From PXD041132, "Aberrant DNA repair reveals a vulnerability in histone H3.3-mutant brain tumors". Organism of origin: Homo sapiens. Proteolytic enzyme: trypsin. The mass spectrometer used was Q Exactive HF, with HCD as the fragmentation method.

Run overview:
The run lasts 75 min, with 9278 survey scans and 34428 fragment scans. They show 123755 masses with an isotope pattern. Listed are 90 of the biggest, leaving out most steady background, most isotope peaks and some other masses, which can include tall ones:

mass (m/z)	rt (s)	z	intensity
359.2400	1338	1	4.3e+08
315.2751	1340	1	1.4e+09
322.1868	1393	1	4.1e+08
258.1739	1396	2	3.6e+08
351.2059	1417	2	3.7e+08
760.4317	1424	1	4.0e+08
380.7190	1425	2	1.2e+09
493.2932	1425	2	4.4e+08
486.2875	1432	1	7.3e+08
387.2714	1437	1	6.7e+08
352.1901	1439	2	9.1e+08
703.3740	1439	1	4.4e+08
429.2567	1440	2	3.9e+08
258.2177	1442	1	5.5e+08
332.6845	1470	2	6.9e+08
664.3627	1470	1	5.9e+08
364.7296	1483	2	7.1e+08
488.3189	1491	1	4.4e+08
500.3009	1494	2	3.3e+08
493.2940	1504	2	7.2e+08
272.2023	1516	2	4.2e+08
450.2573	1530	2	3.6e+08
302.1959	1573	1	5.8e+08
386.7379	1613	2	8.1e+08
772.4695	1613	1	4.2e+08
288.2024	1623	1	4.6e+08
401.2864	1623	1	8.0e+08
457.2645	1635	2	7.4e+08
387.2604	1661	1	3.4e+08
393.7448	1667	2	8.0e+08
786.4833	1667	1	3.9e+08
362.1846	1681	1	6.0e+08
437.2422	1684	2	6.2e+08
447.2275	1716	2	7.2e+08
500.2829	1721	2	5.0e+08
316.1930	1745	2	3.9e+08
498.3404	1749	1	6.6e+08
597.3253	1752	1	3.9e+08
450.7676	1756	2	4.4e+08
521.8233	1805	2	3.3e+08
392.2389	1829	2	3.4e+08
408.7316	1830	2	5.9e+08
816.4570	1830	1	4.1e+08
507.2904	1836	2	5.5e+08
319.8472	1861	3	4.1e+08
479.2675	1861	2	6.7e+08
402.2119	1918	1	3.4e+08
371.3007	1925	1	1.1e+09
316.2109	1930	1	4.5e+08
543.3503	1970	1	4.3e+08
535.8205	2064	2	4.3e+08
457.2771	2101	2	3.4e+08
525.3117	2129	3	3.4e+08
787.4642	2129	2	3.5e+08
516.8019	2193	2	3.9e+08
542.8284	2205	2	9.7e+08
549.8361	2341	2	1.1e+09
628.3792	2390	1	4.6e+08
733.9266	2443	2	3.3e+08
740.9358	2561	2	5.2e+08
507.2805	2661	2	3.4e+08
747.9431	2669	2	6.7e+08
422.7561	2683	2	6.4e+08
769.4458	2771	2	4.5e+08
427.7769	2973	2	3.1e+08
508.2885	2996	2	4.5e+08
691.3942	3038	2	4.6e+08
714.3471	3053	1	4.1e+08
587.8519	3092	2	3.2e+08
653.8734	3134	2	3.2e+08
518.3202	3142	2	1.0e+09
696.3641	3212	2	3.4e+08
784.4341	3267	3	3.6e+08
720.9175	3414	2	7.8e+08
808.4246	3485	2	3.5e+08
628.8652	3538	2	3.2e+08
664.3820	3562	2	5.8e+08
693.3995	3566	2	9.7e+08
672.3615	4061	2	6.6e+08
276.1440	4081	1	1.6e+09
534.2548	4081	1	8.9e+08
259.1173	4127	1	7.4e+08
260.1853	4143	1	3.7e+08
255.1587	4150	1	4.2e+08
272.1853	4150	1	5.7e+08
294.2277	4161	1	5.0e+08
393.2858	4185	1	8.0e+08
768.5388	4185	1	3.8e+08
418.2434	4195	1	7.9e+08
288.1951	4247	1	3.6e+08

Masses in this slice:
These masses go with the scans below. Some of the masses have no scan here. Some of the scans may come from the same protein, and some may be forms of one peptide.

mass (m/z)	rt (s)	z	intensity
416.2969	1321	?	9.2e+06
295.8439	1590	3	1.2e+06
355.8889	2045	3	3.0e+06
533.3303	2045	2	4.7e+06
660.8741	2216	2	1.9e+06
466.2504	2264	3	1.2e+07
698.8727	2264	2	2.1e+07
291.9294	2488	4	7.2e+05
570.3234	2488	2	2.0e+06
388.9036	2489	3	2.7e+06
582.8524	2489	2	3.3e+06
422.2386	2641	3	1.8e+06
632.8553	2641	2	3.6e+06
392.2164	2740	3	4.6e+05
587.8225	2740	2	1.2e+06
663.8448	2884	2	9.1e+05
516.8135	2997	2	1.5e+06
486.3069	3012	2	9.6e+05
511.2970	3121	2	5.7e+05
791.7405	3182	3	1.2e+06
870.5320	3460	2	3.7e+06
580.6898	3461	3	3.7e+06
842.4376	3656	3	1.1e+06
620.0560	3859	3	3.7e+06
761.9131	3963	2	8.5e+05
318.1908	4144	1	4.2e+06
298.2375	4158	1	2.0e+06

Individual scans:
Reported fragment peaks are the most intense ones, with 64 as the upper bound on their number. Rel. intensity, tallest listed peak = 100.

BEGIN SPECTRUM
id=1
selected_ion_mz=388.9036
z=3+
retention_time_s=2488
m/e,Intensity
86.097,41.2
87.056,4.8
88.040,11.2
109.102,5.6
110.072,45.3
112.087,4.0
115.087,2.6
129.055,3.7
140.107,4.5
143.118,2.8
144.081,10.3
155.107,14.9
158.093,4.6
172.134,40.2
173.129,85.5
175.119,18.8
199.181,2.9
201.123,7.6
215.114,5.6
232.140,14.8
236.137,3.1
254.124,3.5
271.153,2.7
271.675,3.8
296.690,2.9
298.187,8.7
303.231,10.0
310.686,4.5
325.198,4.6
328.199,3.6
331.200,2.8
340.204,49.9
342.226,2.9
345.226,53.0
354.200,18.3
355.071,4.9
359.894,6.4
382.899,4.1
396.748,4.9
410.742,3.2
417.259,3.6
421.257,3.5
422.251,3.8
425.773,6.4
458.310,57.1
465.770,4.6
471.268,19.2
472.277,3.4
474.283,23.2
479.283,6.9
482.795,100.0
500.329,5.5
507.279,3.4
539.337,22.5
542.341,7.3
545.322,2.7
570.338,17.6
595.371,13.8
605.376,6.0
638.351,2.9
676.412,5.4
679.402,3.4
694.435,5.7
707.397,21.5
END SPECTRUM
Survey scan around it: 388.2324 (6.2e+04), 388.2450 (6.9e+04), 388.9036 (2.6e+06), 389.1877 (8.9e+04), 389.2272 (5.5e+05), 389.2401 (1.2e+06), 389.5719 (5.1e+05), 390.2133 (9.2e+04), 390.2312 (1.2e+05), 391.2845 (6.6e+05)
Suggested sequence: SLNRVHLLGR - high, 99%
Ions assigned:
L/I immonium: 86.097
N immonium: 87.056
H immonium: 110.072
R-NH3 immonium: 112.087
y1-NH3: 158.093
a2: 173.129
y1: 175.119
b2: 201.123
y2-NH3: 215.114
y2: 232.140
b4(2+): 236.137
NR internal: 271.153
y5(2+): 298.187
y3-NH3: 328.199
y3: 345.226
b6(2+): 354.200
y9(3+): 359.894
prec-H2O(3+): 382.899
b7(2+): 410.742
y7-NH3(2+): 417.259
HLLG internal: 421.257
y7(2+): 425.773
y4: 458.310
b4: 471.268
y8-NH3(2+): 474.283
y8(2+): 482.795
NRVH internal: 507.279
y9(2+): 539.337
a5: 542.341
b5: 570.338
y5: 595.371
a6: 679.402
y6: 694.435
b6: 707.397

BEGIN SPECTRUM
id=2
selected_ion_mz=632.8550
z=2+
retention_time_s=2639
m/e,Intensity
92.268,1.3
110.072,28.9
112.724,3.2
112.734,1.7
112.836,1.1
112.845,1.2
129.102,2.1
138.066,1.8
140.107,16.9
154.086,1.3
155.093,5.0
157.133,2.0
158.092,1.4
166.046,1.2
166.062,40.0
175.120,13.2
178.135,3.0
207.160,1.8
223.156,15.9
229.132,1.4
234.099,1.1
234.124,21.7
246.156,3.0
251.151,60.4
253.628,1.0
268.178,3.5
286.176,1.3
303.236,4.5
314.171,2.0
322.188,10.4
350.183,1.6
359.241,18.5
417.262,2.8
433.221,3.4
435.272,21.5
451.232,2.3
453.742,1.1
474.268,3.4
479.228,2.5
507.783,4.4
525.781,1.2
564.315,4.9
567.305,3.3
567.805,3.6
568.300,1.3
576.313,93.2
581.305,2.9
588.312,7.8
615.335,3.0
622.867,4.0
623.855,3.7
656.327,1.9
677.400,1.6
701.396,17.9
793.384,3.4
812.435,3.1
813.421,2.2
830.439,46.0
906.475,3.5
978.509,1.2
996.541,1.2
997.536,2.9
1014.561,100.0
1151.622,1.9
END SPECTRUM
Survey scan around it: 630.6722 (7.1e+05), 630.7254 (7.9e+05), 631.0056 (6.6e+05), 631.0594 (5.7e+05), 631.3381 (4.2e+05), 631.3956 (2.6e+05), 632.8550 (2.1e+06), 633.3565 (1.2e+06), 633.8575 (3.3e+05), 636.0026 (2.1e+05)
Suggested sequence: IHK[Propionyl]ELNDLAR - fairly high, 90%
Ions assigned:
H immonium: 110.072
y1-NH3: 158.092
y1: 175.120
a2: 223.156
y2-NH3: 229.132
y2: 246.156
b2: 251.151
K[Propionyl]E-CO internal: 286.176
K[Propionyl]E internal: 314.171
HK[Propionyl] internal: 322.188
y3: 359.241
b3-H2O: 417.262
HK[Propionyl]E-H2O internal: 433.221
b3: 435.272
HK[Propionyl]E internal: 451.232
b7(2+): 453.742
y4: 474.268
y8(2+): 507.783
b4: 564.315
y9-H2O(2+): 567.305
y9-NH3(2+): 567.805
y9(2+): 576.313
y5: 588.312
prec-H2O(2+): 623.855
b5: 677.400
y6: 701.396
y7-H2O: 812.435
y7: 830.439
b7: 906.475
y8-H2O: 996.541
y8-NH3: 997.536
y8: 1014.561
y9: 1151.622

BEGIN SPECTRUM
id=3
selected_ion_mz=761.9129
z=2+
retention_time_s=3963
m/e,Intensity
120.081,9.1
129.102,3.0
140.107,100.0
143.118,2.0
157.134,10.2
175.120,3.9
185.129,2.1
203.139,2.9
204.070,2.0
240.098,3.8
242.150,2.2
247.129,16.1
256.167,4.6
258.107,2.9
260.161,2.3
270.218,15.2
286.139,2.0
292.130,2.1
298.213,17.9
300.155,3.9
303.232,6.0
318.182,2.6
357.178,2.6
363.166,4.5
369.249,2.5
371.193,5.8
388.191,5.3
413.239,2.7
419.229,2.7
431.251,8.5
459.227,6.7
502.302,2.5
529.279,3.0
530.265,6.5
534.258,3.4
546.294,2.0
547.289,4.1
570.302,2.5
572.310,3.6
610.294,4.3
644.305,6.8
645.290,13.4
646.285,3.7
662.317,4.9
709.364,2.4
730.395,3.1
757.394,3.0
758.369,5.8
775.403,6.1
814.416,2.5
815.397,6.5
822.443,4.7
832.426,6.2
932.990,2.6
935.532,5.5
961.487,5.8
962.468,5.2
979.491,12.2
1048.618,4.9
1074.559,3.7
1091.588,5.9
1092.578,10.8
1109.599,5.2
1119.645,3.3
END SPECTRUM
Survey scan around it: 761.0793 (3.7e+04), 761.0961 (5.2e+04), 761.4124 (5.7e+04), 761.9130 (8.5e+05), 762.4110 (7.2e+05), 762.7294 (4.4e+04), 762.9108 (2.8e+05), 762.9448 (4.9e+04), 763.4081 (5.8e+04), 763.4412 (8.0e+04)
Suggested sequence: QYAK[Propionyl]DIGFIK[Propionyl]LD - fairly high, 90%
Ions assigned:
F immonium: 120.081
y2: 247.129
DIG internal: 286.139
b2: 292.130
IGF internal: 318.182
b3: 363.166
AK[Propionyl]D internal: 371.193
y3-H2O: 413.239
YAK[Propionyl] internal: 419.229
y3: 431.251
GFIK[Propionyl] internal: 502.302
b4-H2O: 529.279
b4-NH3: 530.265
YAK[Propionyl]D internal: 534.258
b4: 547.289
b5-H2O: 644.305
b5-NH3: 645.290
b5: 662.317
b6-H2O: 757.394
b6-NH3: 758.369
b6: 775.403
b7-H2O: 814.416
b7-NH3: 815.397
b7: 832.426
b8-H2O: 961.487
b8-NH3: 962.468
b8: 979.491
b9-H2O: 1074.559
b9: 1092.578

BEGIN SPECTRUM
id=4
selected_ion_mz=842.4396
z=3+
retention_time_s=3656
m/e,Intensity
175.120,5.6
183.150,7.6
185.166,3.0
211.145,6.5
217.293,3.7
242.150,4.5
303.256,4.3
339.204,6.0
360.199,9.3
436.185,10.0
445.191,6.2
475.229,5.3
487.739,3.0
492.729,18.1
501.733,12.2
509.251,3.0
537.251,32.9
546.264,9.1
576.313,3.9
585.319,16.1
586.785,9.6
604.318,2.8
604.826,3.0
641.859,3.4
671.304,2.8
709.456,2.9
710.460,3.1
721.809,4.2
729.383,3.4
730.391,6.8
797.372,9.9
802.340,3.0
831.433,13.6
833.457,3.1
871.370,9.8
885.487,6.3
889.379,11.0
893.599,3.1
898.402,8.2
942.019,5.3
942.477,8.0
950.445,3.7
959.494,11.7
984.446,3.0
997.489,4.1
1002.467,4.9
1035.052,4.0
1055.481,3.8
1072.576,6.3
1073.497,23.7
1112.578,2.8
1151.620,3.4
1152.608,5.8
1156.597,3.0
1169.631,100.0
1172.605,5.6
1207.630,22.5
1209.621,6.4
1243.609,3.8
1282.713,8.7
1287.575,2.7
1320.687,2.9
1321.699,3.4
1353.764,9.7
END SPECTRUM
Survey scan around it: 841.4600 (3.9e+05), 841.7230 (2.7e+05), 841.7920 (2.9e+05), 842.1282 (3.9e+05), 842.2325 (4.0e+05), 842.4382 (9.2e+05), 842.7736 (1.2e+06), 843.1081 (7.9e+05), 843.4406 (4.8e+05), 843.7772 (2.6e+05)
Suggested sequence: MPSESAAQSLAVALPLQTK[Propionyl]ADANR - fairly high, 90%
Ions assigned:
y1: 175.120
LP-CO internal: 183.150
LP internal: 211.145
LQ internal: 242.150
PLQ internal: 339.204
y3: 360.199
y4: 475.229
y5: 546.264
y10-H2O(2+): 576.313
y10(2+): 585.319
y11(2+): 641.859
y6: 730.391
b8: 802.340
y7: 831.433
b9-H2O: 871.370
b9: 889.379
y8-NH3: 942.477
y8: 959.494
b10-H2O: 984.446
b10: 1002.467
b11-H2O: 1055.481
y9: 1072.576
b11: 1073.497
y10-H2O: 1151.620
y10-NH3: 1152.608
y10: 1169.631
b13: 1243.609
y11: 1282.713
y12: 1353.764

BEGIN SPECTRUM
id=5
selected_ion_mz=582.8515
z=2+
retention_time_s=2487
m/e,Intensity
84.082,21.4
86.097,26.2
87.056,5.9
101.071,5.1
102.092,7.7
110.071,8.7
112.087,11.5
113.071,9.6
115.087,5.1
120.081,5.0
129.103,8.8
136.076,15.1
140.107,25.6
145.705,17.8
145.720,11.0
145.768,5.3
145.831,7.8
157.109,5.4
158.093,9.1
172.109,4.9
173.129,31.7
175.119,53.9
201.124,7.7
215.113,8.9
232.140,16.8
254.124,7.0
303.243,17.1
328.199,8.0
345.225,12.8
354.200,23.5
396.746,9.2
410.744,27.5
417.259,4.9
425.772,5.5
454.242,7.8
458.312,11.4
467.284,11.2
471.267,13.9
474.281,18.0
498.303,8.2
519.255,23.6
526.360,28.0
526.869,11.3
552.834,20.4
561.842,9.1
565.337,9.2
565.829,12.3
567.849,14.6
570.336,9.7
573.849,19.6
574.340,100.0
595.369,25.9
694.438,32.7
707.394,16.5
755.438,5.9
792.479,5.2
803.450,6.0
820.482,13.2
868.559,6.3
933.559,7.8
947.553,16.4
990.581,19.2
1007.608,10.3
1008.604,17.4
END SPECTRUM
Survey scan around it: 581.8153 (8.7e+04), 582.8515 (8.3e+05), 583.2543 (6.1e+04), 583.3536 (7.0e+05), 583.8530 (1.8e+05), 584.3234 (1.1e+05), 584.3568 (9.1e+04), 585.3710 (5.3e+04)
The same neutral mass as scan 1, in a different charge state and at about the same time. The peaks in common include that scan's b7(2+), y1, y2, y3, y4, y5, y6 and y7(2+).
Suggested sequence: SLNRVHLLGR - high, 99%
Ions assigned:
L/I immonium: 86.097
N immonium: 87.056
H immonium: 110.071
R-NH3 immonium: 112.087
y1-H2O: 157.109
y1-NH3: 158.093
a2: 173.129
y1: 175.119
b2: 201.124
y2-NH3: 215.113
y2: 232.140
y3-NH3: 328.199
y3: 345.225
b6(2+): 354.200
b7(2+): 410.744
y7-NH3(2+): 417.259
y7(2+): 425.772
b4-NH3: 454.242
y4: 458.312
b8(2+): 467.284
b4: 471.267
y8-NH3(2+): 474.281
b5: 570.336
prec-H2O(2+): 573.849
prec-NH3(2+): 574.340
y5: 595.369
y6: 694.438
b6: 707.394
a7: 792.479
b7-NH3: 803.450
b7: 820.482
b8: 933.559
y8-NH3: 947.553
b9: 990.581

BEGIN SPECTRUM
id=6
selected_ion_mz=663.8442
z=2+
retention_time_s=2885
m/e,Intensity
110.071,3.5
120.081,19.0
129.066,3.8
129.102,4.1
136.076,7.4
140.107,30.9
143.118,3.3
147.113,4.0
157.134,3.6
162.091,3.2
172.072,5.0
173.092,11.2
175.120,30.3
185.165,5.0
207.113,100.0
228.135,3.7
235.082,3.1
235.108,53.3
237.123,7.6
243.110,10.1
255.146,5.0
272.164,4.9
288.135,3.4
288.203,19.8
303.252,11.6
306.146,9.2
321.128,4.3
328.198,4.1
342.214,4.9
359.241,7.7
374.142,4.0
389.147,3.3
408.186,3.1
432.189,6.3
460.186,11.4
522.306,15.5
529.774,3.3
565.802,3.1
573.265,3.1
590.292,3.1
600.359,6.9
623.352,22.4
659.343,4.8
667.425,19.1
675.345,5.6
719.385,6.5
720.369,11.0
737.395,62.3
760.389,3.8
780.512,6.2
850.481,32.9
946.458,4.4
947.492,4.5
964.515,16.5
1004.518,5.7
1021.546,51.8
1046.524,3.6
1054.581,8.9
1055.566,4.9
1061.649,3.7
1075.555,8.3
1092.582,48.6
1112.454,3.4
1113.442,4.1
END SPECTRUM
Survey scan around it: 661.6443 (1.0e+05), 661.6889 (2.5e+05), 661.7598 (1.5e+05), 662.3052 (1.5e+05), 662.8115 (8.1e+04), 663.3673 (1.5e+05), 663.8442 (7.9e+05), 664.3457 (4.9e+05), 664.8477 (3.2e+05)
Suggested sequence: SFAGNLNTYK[Propionyl]R - fairly high, 90%
Ions assigned:
F immonium: 120.081
AG internal: 129.066
Y immonium: 136.076
GN internal: 172.072
y1: 175.120
a2: 207.113
NL internal: 228.135
b2: 235.108
AGN internal: 243.110
b3-H2O: 288.135
b3: 306.146
y2-NH3: 342.214
y2: 359.241
b5-NH3: 460.186
y3: 522.306
b6-NH3: 573.265
b6: 590.292
y4: 623.352
y5-H2O: 719.385
y5-NH3: 720.369
y5: 737.395
y6: 850.481
y7-NH3: 947.492
y7: 964.515
y8-NH3: 1004.518
y8: 1021.546
y9-NH3: 1075.555
y9: 1092.582

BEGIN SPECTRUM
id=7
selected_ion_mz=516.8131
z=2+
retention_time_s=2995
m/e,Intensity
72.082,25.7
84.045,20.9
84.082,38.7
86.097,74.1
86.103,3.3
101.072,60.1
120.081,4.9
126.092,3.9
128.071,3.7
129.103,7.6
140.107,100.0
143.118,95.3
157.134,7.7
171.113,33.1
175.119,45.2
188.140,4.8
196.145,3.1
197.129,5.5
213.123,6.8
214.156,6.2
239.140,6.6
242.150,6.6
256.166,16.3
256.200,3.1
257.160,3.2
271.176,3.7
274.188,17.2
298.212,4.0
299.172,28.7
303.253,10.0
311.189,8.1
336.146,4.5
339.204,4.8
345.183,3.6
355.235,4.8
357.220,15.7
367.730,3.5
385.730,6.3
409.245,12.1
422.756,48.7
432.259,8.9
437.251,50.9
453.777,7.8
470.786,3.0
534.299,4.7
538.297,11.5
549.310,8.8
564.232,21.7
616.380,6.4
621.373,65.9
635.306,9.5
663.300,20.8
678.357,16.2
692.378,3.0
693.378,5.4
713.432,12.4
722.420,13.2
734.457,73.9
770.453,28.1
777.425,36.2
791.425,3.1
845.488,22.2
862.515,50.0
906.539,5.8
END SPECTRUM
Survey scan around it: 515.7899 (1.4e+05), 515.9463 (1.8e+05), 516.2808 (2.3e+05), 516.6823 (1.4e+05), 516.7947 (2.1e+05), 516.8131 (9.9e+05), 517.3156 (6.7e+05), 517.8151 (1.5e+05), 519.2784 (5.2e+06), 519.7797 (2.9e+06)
Suggested sequence: GLQIK[Propionyl]YVR - fairly high, 90%
Ions assigned:
V immonium: 72.082
Q-NH3 immonium: 84.045
L/I immonium: 86.097
Q immonium: 101.072
a2: 143.118
b2: 171.113
y1: 175.119
LQ-CO internal: 214.156
LQ internal: 242.150
y2-NH3: 257.160
a3: 271.176
y2: 274.188
IK[Propionyl] internal: 298.212
b3: 299.172
y4(2+): 311.189
LQI internal: 355.235
y5(2+): 367.730
y3: 437.251
y4: 621.373
y5: 734.457
y6-NH3: 845.488
y6: 862.515

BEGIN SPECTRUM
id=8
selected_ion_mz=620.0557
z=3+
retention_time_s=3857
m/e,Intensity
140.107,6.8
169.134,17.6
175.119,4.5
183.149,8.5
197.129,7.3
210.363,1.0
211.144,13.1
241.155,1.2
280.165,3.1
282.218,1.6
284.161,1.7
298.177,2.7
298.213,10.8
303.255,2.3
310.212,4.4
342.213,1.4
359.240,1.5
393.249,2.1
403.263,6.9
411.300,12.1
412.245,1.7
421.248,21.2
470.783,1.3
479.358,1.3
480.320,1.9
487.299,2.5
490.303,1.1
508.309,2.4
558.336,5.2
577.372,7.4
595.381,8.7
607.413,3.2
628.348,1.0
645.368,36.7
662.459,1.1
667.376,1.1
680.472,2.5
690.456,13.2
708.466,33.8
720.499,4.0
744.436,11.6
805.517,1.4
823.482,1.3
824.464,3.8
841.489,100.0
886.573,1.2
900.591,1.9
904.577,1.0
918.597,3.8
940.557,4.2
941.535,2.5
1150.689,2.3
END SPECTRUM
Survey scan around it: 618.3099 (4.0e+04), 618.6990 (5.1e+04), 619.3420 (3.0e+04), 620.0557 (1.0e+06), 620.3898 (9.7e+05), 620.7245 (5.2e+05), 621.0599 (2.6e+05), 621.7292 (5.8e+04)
Suggested sequence: LK[Propionyl]LPSIPLVPVSAQK[Propionyl]R - fairly high, 85%
Ions assigned:
VP-CO internal: 169.134
y1: 175.119
LP-CO internal: 183.149
VP internal: 197.129
LP internal: 211.144
LPS-H2O internal: 280.165
PVS internal: 284.161
LPS internal: 298.177
b2: 298.213
PLV internal: 310.212
y2-NH3: 342.213
y2: 359.240
b7(2+): 403.263
b3: 411.300
y7-H2O(2+): 412.245
y7(2+): 421.248
y8(2+): 470.783
y3: 487.299
PSIPL internal: 508.309
y4: 558.336
b5-H2O: 577.372
b5: 595.381
y5: 645.368
PVSAQK[Propionyl] internal: 667.376
a6: 680.472
b6-H2O: 690.456
b6: 708.466
y6: 744.436
b7: 805.517
y7-H2O: 823.482
y7-NH3: 824.464
y7: 841.489
b8-H2O: 900.591
b8: 918.597
y8: 940.557
y10: 1150.689

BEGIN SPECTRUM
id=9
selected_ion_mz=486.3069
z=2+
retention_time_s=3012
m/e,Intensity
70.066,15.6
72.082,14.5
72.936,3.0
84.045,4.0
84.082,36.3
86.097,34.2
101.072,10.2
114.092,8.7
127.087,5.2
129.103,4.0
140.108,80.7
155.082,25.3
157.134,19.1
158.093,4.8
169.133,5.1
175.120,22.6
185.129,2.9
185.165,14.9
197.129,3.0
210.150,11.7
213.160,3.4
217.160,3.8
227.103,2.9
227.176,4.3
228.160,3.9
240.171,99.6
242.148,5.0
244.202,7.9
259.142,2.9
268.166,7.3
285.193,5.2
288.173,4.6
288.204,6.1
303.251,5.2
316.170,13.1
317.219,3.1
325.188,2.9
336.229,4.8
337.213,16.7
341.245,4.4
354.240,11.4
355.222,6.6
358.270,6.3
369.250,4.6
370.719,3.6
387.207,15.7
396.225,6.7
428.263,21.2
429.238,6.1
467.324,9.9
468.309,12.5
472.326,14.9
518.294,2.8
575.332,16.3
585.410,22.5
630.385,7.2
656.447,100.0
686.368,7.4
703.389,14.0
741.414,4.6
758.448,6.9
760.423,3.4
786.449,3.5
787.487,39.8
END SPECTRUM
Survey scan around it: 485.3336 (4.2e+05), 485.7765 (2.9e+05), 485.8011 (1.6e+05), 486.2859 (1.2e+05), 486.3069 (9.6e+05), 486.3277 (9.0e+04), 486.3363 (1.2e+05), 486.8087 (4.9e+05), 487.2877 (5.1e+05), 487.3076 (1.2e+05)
Suggested sequence: K[Propionyl]MAIK[Propionyl]LR - fairly high, 85%
Ions assigned:
L/I immonium: 86.097
a1: 157.134
y1-NH3: 158.093
y1: 175.120
a2: 288.173
y2: 288.204
b2: 316.170
AIK[Propionyl] internal: 369.250
b3: 387.207
y3: 472.326
y4: 585.410
y5: 656.447
y6: 787.487

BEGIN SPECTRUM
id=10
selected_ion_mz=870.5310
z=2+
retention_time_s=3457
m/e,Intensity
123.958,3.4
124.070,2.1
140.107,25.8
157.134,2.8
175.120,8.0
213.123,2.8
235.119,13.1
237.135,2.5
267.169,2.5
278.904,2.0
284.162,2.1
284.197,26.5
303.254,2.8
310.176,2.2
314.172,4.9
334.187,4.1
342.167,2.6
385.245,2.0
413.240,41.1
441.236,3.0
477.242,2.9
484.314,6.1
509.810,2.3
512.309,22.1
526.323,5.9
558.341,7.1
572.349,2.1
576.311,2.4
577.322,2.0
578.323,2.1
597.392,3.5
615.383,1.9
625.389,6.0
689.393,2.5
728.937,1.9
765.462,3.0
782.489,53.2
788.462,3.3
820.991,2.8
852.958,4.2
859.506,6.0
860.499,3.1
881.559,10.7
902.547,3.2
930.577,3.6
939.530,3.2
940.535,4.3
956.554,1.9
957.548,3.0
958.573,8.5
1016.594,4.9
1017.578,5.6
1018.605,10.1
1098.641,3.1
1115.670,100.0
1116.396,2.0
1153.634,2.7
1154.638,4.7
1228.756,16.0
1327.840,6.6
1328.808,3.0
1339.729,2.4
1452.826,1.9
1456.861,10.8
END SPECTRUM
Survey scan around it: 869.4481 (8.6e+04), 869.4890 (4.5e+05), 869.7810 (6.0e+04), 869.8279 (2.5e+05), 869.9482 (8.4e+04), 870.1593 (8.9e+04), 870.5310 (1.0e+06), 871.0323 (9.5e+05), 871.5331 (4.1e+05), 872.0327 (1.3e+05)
Suggested sequence: VK[Propionyl]EVLPHVPLGVIQR - fairly high, 90%
Ions assigned:
y1: 175.120
PH internal: 235.119
HV internal: 237.135
b2-NH3: 267.169
b2: 284.197
K[Propionyl]E internal: 314.172
PHV internal: 334.187
a3: 385.245
b3: 413.240
a4: 484.314
y9(2+): 509.810
b4: 512.309
K[Propionyl]EVL internal: 526.323
y10(2+): 558.341
y5: 572.349
b5: 625.389
y13(2+): 728.937
y7-NH3: 765.462
y7: 782.489
y14(2+): 820.991
b7: 859.506
y8: 881.559
a8: 930.577
b8: 958.573
y10-NH3: 1098.641
y10: 1115.670
y11: 1228.756
y13: 1456.861

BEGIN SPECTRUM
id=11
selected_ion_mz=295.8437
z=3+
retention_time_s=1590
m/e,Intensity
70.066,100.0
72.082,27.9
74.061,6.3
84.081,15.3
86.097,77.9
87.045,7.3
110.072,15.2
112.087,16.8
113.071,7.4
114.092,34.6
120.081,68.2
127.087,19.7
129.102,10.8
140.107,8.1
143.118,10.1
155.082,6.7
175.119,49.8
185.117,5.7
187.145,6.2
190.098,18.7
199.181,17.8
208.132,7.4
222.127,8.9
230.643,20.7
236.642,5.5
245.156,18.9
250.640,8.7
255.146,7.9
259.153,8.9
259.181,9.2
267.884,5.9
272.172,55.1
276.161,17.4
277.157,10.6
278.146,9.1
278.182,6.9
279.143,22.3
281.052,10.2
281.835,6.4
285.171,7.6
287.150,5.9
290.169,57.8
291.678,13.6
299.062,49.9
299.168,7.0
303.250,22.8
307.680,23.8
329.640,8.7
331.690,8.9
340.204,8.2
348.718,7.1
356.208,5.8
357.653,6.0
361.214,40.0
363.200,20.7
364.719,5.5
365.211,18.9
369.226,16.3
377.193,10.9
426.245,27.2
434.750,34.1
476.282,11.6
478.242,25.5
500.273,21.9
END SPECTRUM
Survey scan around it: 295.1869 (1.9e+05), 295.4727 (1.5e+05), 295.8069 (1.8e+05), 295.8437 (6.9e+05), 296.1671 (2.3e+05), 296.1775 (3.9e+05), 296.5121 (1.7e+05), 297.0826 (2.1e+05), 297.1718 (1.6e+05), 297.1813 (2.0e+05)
Suggested sequence: FRRGPPR - high, 98%
Ions assigned:
P immonium: 70.066
R-NH3 immonium: 112.087
F immonium: 120.081
GP-CO internal: 127.087
GP internal: 155.082
y1: 175.119
y3(2+): 185.117
b3-NH3(2+): 222.127
b3(2+): 230.643
b4-NH3(2+): 250.640
y2-NH3: 255.146
b4(2+): 259.153
y2: 272.172
b2-NH3: 287.150
prec-NH3(3+): 290.169
y5(2+): 291.678
b5-NH3(2+): 299.168
b5(2+): 307.680
b6(2+): 356.208
y6-NH3(2+): 361.214
y3: 369.226
y4: 426.245
b4-NH3: 500.273

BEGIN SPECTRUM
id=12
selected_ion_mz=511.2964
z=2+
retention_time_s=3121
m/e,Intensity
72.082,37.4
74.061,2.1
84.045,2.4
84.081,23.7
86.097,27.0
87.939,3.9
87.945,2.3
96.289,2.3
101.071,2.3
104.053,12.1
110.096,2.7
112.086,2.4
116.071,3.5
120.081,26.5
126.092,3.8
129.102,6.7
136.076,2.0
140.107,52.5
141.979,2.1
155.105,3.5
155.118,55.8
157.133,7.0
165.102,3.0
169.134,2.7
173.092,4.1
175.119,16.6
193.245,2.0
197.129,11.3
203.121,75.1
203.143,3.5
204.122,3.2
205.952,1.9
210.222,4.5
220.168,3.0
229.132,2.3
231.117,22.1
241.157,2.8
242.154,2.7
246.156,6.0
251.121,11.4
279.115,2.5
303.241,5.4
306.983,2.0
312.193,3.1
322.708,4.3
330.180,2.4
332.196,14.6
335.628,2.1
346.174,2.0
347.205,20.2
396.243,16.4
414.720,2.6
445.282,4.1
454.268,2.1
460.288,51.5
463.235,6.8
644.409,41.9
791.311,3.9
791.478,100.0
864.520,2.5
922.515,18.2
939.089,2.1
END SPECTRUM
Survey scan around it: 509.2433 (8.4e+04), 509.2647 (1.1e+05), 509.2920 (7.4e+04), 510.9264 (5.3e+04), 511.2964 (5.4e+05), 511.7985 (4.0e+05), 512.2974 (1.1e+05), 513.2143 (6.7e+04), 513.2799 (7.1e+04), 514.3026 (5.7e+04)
Suggested sequence: VMFK[Propionyl]ITAR - fairly high, 90%
Ions assigned:
V immonium: 72.082
T immonium: 74.061
L/I immonium: 86.097
M immonium: 104.053
R-NH3 immonium: 112.086
F immonium: 120.081
TA internal: 173.092
y1: 175.119
a2: 203.121
a2 13C: 204.122
y2-NH3: 229.132
b2: 231.117
y2: 246.156
MF-CO internal: 251.121
MF internal: 279.115
y5(2+): 322.708
y3-NH3: 330.180
FK[Propionyl] internal: 332.196
y3: 347.205
y6(2+): 396.243
FK[Propionyl]I internal: 445.282
y4: 460.288
MFK[Propionyl] internal: 463.235
y5: 644.409
y6: 791.478
y7: 922.515

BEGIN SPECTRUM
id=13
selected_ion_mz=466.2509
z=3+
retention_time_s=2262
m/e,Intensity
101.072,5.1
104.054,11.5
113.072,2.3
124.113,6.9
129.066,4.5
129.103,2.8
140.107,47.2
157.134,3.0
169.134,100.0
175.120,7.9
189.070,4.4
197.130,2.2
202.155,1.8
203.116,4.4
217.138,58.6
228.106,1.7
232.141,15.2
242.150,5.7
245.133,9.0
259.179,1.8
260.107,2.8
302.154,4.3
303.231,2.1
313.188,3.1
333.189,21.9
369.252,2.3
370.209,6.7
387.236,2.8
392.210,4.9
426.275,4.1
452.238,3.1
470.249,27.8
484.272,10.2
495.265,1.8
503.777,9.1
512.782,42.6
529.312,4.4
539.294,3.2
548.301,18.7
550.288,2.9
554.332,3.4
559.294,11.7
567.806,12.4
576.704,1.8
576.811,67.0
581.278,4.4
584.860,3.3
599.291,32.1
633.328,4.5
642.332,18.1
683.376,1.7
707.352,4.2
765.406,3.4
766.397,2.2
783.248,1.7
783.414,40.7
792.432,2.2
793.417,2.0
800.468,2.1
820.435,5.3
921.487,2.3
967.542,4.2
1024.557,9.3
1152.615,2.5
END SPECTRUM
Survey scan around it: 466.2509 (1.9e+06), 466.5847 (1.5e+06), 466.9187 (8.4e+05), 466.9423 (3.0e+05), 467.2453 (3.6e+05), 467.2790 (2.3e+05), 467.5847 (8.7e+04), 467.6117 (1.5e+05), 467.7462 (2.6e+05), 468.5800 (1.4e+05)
Suggested sequence: LMGAGK[Propionyl]K[Propionyl]EHTGR - fairly high, 90%
Ions assigned:
GA-CO internal: 101.072
M immonium: 104.054
GA internal: 129.066
y1: 175.120
MG internal: 189.070
a2: 217.138
y2: 232.141
GK[Propionyl] internal: 242.150
b2: 245.133
MGA internal: 260.107
b3: 302.154
AGK[Propionyl] internal: 313.188
y3: 333.189
K[Propionyl]K[Propionyl] internal: 369.252
GAGK[Propionyl] internal: 370.209
y6(2+): 392.210
GK[Propionyl]K[Propionyl] internal: 426.275
y4-H2O: 452.238
y4: 470.249
y7(2+): 484.272
y8-H2O(2+): 503.777
y8(2+): 512.782
y9-H2O(2+): 539.294
y9(2+): 548.301
y10-H2O(2+): 567.806
y10(2+): 576.811
y5-H2O: 581.278
y5: 599.291
y11-H2O(2+): 633.328
y11(2+): 642.332
y6-H2O: 765.406
y6: 783.414
y7: 967.542
y8: 1024.557
y10: 1152.615

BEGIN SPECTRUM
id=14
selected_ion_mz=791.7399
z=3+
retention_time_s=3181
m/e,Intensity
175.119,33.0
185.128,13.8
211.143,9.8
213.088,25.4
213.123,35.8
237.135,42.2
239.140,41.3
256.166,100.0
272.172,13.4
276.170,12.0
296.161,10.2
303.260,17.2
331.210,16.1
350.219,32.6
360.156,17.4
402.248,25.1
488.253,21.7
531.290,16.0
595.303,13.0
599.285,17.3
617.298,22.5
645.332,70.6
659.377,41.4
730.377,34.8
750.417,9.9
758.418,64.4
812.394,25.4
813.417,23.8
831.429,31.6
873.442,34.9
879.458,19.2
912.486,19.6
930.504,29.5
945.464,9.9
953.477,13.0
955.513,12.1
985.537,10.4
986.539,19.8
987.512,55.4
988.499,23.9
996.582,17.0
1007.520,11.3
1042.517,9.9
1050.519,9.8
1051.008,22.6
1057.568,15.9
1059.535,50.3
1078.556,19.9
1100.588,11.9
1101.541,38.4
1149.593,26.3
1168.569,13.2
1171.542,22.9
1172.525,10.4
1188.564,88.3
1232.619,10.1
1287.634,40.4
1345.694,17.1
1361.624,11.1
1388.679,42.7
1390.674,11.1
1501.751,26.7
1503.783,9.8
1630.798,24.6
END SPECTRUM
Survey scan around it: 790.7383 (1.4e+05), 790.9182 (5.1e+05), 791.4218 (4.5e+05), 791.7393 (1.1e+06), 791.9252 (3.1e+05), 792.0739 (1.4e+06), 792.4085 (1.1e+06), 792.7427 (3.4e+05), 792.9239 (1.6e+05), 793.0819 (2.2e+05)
Suggested sequence: AK[Propionyl]PDFKELTVSNNDINEAGVR - fairly high, 90%
Ions assigned:
y1: 175.119
PD internal: 213.088
b2-NH3: 239.140
b2: 256.166
FK internal: 276.170
y3: 331.210
PDF internal: 360.156
y4: 402.248
PDFK internal: 488.253
y5: 531.290
PDFKE internal: 617.298
y6: 645.332
PDFKEL internal: 730.377
y7: 758.418
y8: 873.442
b8: 985.537
b19(2+): 1050.519
y19-NH3(2+): 1051.008
y19(2+): 1059.535
y10: 1101.541
y11-NH3: 1171.542
y11: 1188.564
y12: 1287.634
y13: 1388.679
y14: 1501.751
y15: 1630.798

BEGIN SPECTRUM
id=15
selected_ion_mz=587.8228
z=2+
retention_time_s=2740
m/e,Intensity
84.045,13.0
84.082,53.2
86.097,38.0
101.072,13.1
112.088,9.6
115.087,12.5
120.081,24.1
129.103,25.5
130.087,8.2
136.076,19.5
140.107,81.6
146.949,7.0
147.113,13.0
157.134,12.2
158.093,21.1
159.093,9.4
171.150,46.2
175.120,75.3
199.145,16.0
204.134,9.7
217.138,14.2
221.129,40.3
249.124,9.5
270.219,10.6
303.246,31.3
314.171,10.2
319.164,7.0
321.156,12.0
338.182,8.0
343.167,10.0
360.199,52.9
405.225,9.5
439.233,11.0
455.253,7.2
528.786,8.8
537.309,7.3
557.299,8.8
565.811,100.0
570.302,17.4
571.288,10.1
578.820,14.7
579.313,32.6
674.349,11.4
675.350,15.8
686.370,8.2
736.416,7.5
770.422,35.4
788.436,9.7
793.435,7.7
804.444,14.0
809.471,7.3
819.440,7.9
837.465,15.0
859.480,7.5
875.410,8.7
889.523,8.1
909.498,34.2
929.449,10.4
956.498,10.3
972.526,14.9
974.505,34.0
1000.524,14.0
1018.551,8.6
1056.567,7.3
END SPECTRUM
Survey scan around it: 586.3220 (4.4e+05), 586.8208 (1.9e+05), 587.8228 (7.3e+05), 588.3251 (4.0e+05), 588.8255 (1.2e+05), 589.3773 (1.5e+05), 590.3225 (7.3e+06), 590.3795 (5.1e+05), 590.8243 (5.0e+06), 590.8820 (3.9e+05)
Suggested sequence: TFRK[Propionyl]FTYR - fairly high, 90%
Ions assigned:
R-NH3 immonium: 112.088
F immonium: 120.081
Y immonium: 136.076
y1-NH3: 158.093
y1: 175.120
a2: 221.129
b2: 249.124
y2-NH3: 321.156
y2: 338.182
b5-NH3(2+): 360.199
b3: 405.225
y3: 439.233
y6-NH3(2+): 455.253
y7-NH3(2+): 528.786
prec-H2O(2+): 578.820
prec-NH3(2+): 579.313
b5: 736.416
y5: 770.422
a6: 809.471
b6: 837.465
y6-NH3: 909.498
b7: 1000.524
y7-NH3: 1056.567

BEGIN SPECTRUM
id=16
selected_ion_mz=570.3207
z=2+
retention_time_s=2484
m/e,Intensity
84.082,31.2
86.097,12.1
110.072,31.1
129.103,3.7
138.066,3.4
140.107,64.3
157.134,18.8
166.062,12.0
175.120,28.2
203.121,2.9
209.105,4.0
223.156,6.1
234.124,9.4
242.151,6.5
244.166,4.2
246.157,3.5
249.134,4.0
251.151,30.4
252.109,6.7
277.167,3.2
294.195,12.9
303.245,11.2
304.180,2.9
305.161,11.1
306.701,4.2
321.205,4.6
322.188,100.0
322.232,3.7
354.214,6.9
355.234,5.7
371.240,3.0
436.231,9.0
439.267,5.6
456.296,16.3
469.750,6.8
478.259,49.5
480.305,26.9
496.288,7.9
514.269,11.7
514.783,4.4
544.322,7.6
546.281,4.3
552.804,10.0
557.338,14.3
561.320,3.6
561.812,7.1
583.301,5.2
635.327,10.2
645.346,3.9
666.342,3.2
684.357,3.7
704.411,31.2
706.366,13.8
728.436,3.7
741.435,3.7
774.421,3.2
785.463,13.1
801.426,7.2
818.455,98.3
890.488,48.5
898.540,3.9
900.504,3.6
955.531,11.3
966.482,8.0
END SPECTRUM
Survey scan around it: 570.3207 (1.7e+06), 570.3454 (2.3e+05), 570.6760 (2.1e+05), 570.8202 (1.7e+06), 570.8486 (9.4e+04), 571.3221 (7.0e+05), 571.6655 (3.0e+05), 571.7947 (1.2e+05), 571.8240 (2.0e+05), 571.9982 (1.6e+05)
Suggested sequence: K[Propionyl]HNFTPLAR - fairly high, 90%
Ions assigned:
L/I immonium: 86.097
H immonium: 110.072
a1: 157.134
y1: 175.120
y2: 246.157
HN internal: 252.109
a2: 294.195
b2-H2O: 304.180
b2-NH3: 305.161
b2: 322.188
b3: 436.231
y4-NH3: 439.267
y4: 456.296
y8-NH3(2+): 469.750
y8(2+): 478.259
y5: 557.338
prec-H2O(2+): 561.320
prec-NH3(2+): 561.812
b4: 583.301
b5-H2O: 666.342
y6: 704.411
y7-NH3: 801.426
y7: 818.455

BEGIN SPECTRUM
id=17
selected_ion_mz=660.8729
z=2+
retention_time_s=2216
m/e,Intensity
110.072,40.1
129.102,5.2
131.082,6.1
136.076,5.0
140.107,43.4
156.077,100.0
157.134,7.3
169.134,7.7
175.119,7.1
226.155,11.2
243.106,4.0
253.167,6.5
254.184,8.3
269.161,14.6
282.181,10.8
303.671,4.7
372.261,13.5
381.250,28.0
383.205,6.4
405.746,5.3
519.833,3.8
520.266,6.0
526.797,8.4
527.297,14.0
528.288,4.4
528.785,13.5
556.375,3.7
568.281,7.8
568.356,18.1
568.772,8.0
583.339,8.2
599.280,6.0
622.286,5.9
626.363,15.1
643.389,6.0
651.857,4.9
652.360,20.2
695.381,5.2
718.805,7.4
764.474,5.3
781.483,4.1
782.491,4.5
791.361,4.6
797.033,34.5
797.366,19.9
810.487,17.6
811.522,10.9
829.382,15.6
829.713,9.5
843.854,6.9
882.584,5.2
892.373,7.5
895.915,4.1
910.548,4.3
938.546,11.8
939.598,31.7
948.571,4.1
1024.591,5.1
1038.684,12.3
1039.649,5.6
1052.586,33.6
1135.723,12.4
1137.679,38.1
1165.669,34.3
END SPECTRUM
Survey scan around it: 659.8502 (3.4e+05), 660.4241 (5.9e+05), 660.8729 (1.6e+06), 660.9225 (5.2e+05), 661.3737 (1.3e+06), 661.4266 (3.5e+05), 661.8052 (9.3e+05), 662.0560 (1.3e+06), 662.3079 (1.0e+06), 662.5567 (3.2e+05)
Suggested sequence: LRQEVK[Propionyl]QNLH - fairly high, 90%
Ions assigned:
H immonium: 110.072
y1: 156.077
b2-NH3: 253.167
y2: 269.161
y3: 383.205
b6(2+): 405.746
b8(2+): 526.797
b4: 527.297
b9(2+): 583.339
b5: 626.363
prec-NH3(2+): 652.360
y5: 695.381
a6: 782.491
b6: 810.487
a7: 910.548
b7: 938.546
a8: 1024.591
b8: 1052.586
a9: 1137.679
b9: 1165.669

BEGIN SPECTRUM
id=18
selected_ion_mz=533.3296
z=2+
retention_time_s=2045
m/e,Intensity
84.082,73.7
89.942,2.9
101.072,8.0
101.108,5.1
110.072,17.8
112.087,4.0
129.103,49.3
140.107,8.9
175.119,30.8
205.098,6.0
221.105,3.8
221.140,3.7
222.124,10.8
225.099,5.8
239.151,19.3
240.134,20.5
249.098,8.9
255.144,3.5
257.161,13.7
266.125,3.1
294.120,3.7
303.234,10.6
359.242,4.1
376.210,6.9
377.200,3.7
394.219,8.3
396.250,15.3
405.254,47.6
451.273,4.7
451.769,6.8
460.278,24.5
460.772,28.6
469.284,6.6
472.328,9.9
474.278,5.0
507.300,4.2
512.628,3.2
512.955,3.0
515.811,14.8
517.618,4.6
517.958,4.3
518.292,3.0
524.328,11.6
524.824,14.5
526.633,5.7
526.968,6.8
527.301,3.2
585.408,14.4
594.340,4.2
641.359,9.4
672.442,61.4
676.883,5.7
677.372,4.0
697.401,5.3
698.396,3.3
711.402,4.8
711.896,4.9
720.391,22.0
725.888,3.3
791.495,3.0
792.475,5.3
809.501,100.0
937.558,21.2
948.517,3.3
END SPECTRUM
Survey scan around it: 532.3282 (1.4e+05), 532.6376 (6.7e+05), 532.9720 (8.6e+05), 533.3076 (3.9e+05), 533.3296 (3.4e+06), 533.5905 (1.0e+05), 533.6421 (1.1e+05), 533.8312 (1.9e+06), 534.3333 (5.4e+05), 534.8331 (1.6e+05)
Suggested sequence: KQHSLLK[Propionyl]R - fairly high, 90%
Ions assigned:
K-NH3 immonium: 84.082
Q immonium: 101.072
a1: 101.108
H immonium: 110.072
R-NH3 immonium: 112.087
y1: 175.119
HS internal: 225.099
b2-H2O: 239.151
b2-NH3: 240.134
b2: 257.161
QH internal: 266.125
y2: 359.242
b3-H2O: 376.210
b3-NH3: 377.200
b3: 394.219
y6-H2O(2+): 396.250
y6(2+): 405.254
y7-H2O(2+): 460.278
y7-NH3(2+): 460.772
y7(2+): 469.284
y3: 472.328
prec-H2O(2+): 524.328
prec-NH3(2+): 524.824
y4: 585.408
b5: 594.340
y5: 672.442
y6-H2O: 791.495
y6-NH3: 792.475
y6: 809.501
y7: 937.558

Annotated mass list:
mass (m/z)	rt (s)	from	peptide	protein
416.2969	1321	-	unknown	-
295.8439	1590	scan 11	FRRGPPR	YBX1
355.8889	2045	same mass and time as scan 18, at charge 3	KQHSLLK[Propionyl]R	RPS15
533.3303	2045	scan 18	KQHSLLK[Propionyl]R	RPS15
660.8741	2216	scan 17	LRQEVK[Propionyl]QNLH	TOMM34
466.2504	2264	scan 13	LMGAGK[Propionyl]K[Propionyl]EHTGR	SMAP
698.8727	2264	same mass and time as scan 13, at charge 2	LMGAGK[Propionyl]K[Propionyl]EHTGR	SMAP
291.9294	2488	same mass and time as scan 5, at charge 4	SLNRVHLLGR	SSBP1
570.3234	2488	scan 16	K[Propionyl]HNFTPLAR	ACAA2
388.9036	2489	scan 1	SLNRVHLLGR	SSBP1
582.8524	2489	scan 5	SLNRVHLLGR	SSBP1
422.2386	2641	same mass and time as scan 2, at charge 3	IHK[Propionyl]ELNDLAR	UBE2D2
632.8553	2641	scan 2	IHK[Propionyl]ELNDLAR	UBE2D2
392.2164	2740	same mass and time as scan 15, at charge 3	TFRK[Propionyl]FTYR	RPS15
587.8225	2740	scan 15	TFRK[Propionyl]FTYR	RPS15
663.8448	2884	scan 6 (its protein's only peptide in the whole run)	SFAGNLNTYK[Propionyl]R	PFKP (rests on one peptide)
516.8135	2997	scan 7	GLQIK[Propionyl]YVR	SELENOF
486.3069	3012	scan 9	K[Propionyl]MAIK[Propionyl]LR	PLRG1 (or a close relative)
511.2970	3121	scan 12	VMFK[Propionyl]ITAR	ATP1B3
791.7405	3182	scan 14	AK[Propionyl]PDFKELTVSNNDINEAGVR	RNH1
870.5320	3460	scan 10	VK[Propionyl]EVLPHVPLGVIQR	AUP1
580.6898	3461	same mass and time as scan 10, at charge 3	VK[Propionyl]EVLPHVPLGVIQR	AUP1
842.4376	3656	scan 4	MPSESAAQSLAVALPLQTK[Propionyl]ADANR	PLRG1
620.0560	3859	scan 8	LK[Propionyl]LPSIPLVPVSAQK[Propionyl]R	TOMM34
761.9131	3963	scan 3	QYAK[Propionyl]DIGFIK[Propionyl]LD	RPS29
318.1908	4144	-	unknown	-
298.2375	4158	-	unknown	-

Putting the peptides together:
- Scans 4 and 9: 2 peptides of Pleiotropic regulator 1 (PLRG1, O43660). These scans cover residues 43-49 and 117-140 of its 514 residues. 1 of the peptides could also come from a close relative.
- Scans 8 and 17: 2 peptides of Mitochondrial import receptor subunit TOM34 (TOMM34, Q15785). These scans cover residues 142-157 and 300-309 of its 309 residues.
- Scans 15 and 18: 2 peptides of Small ribosomal subunit protein uS19 (RPS15, P62841). These scans cover residues 11-18 and 52-59 of its 145 residues.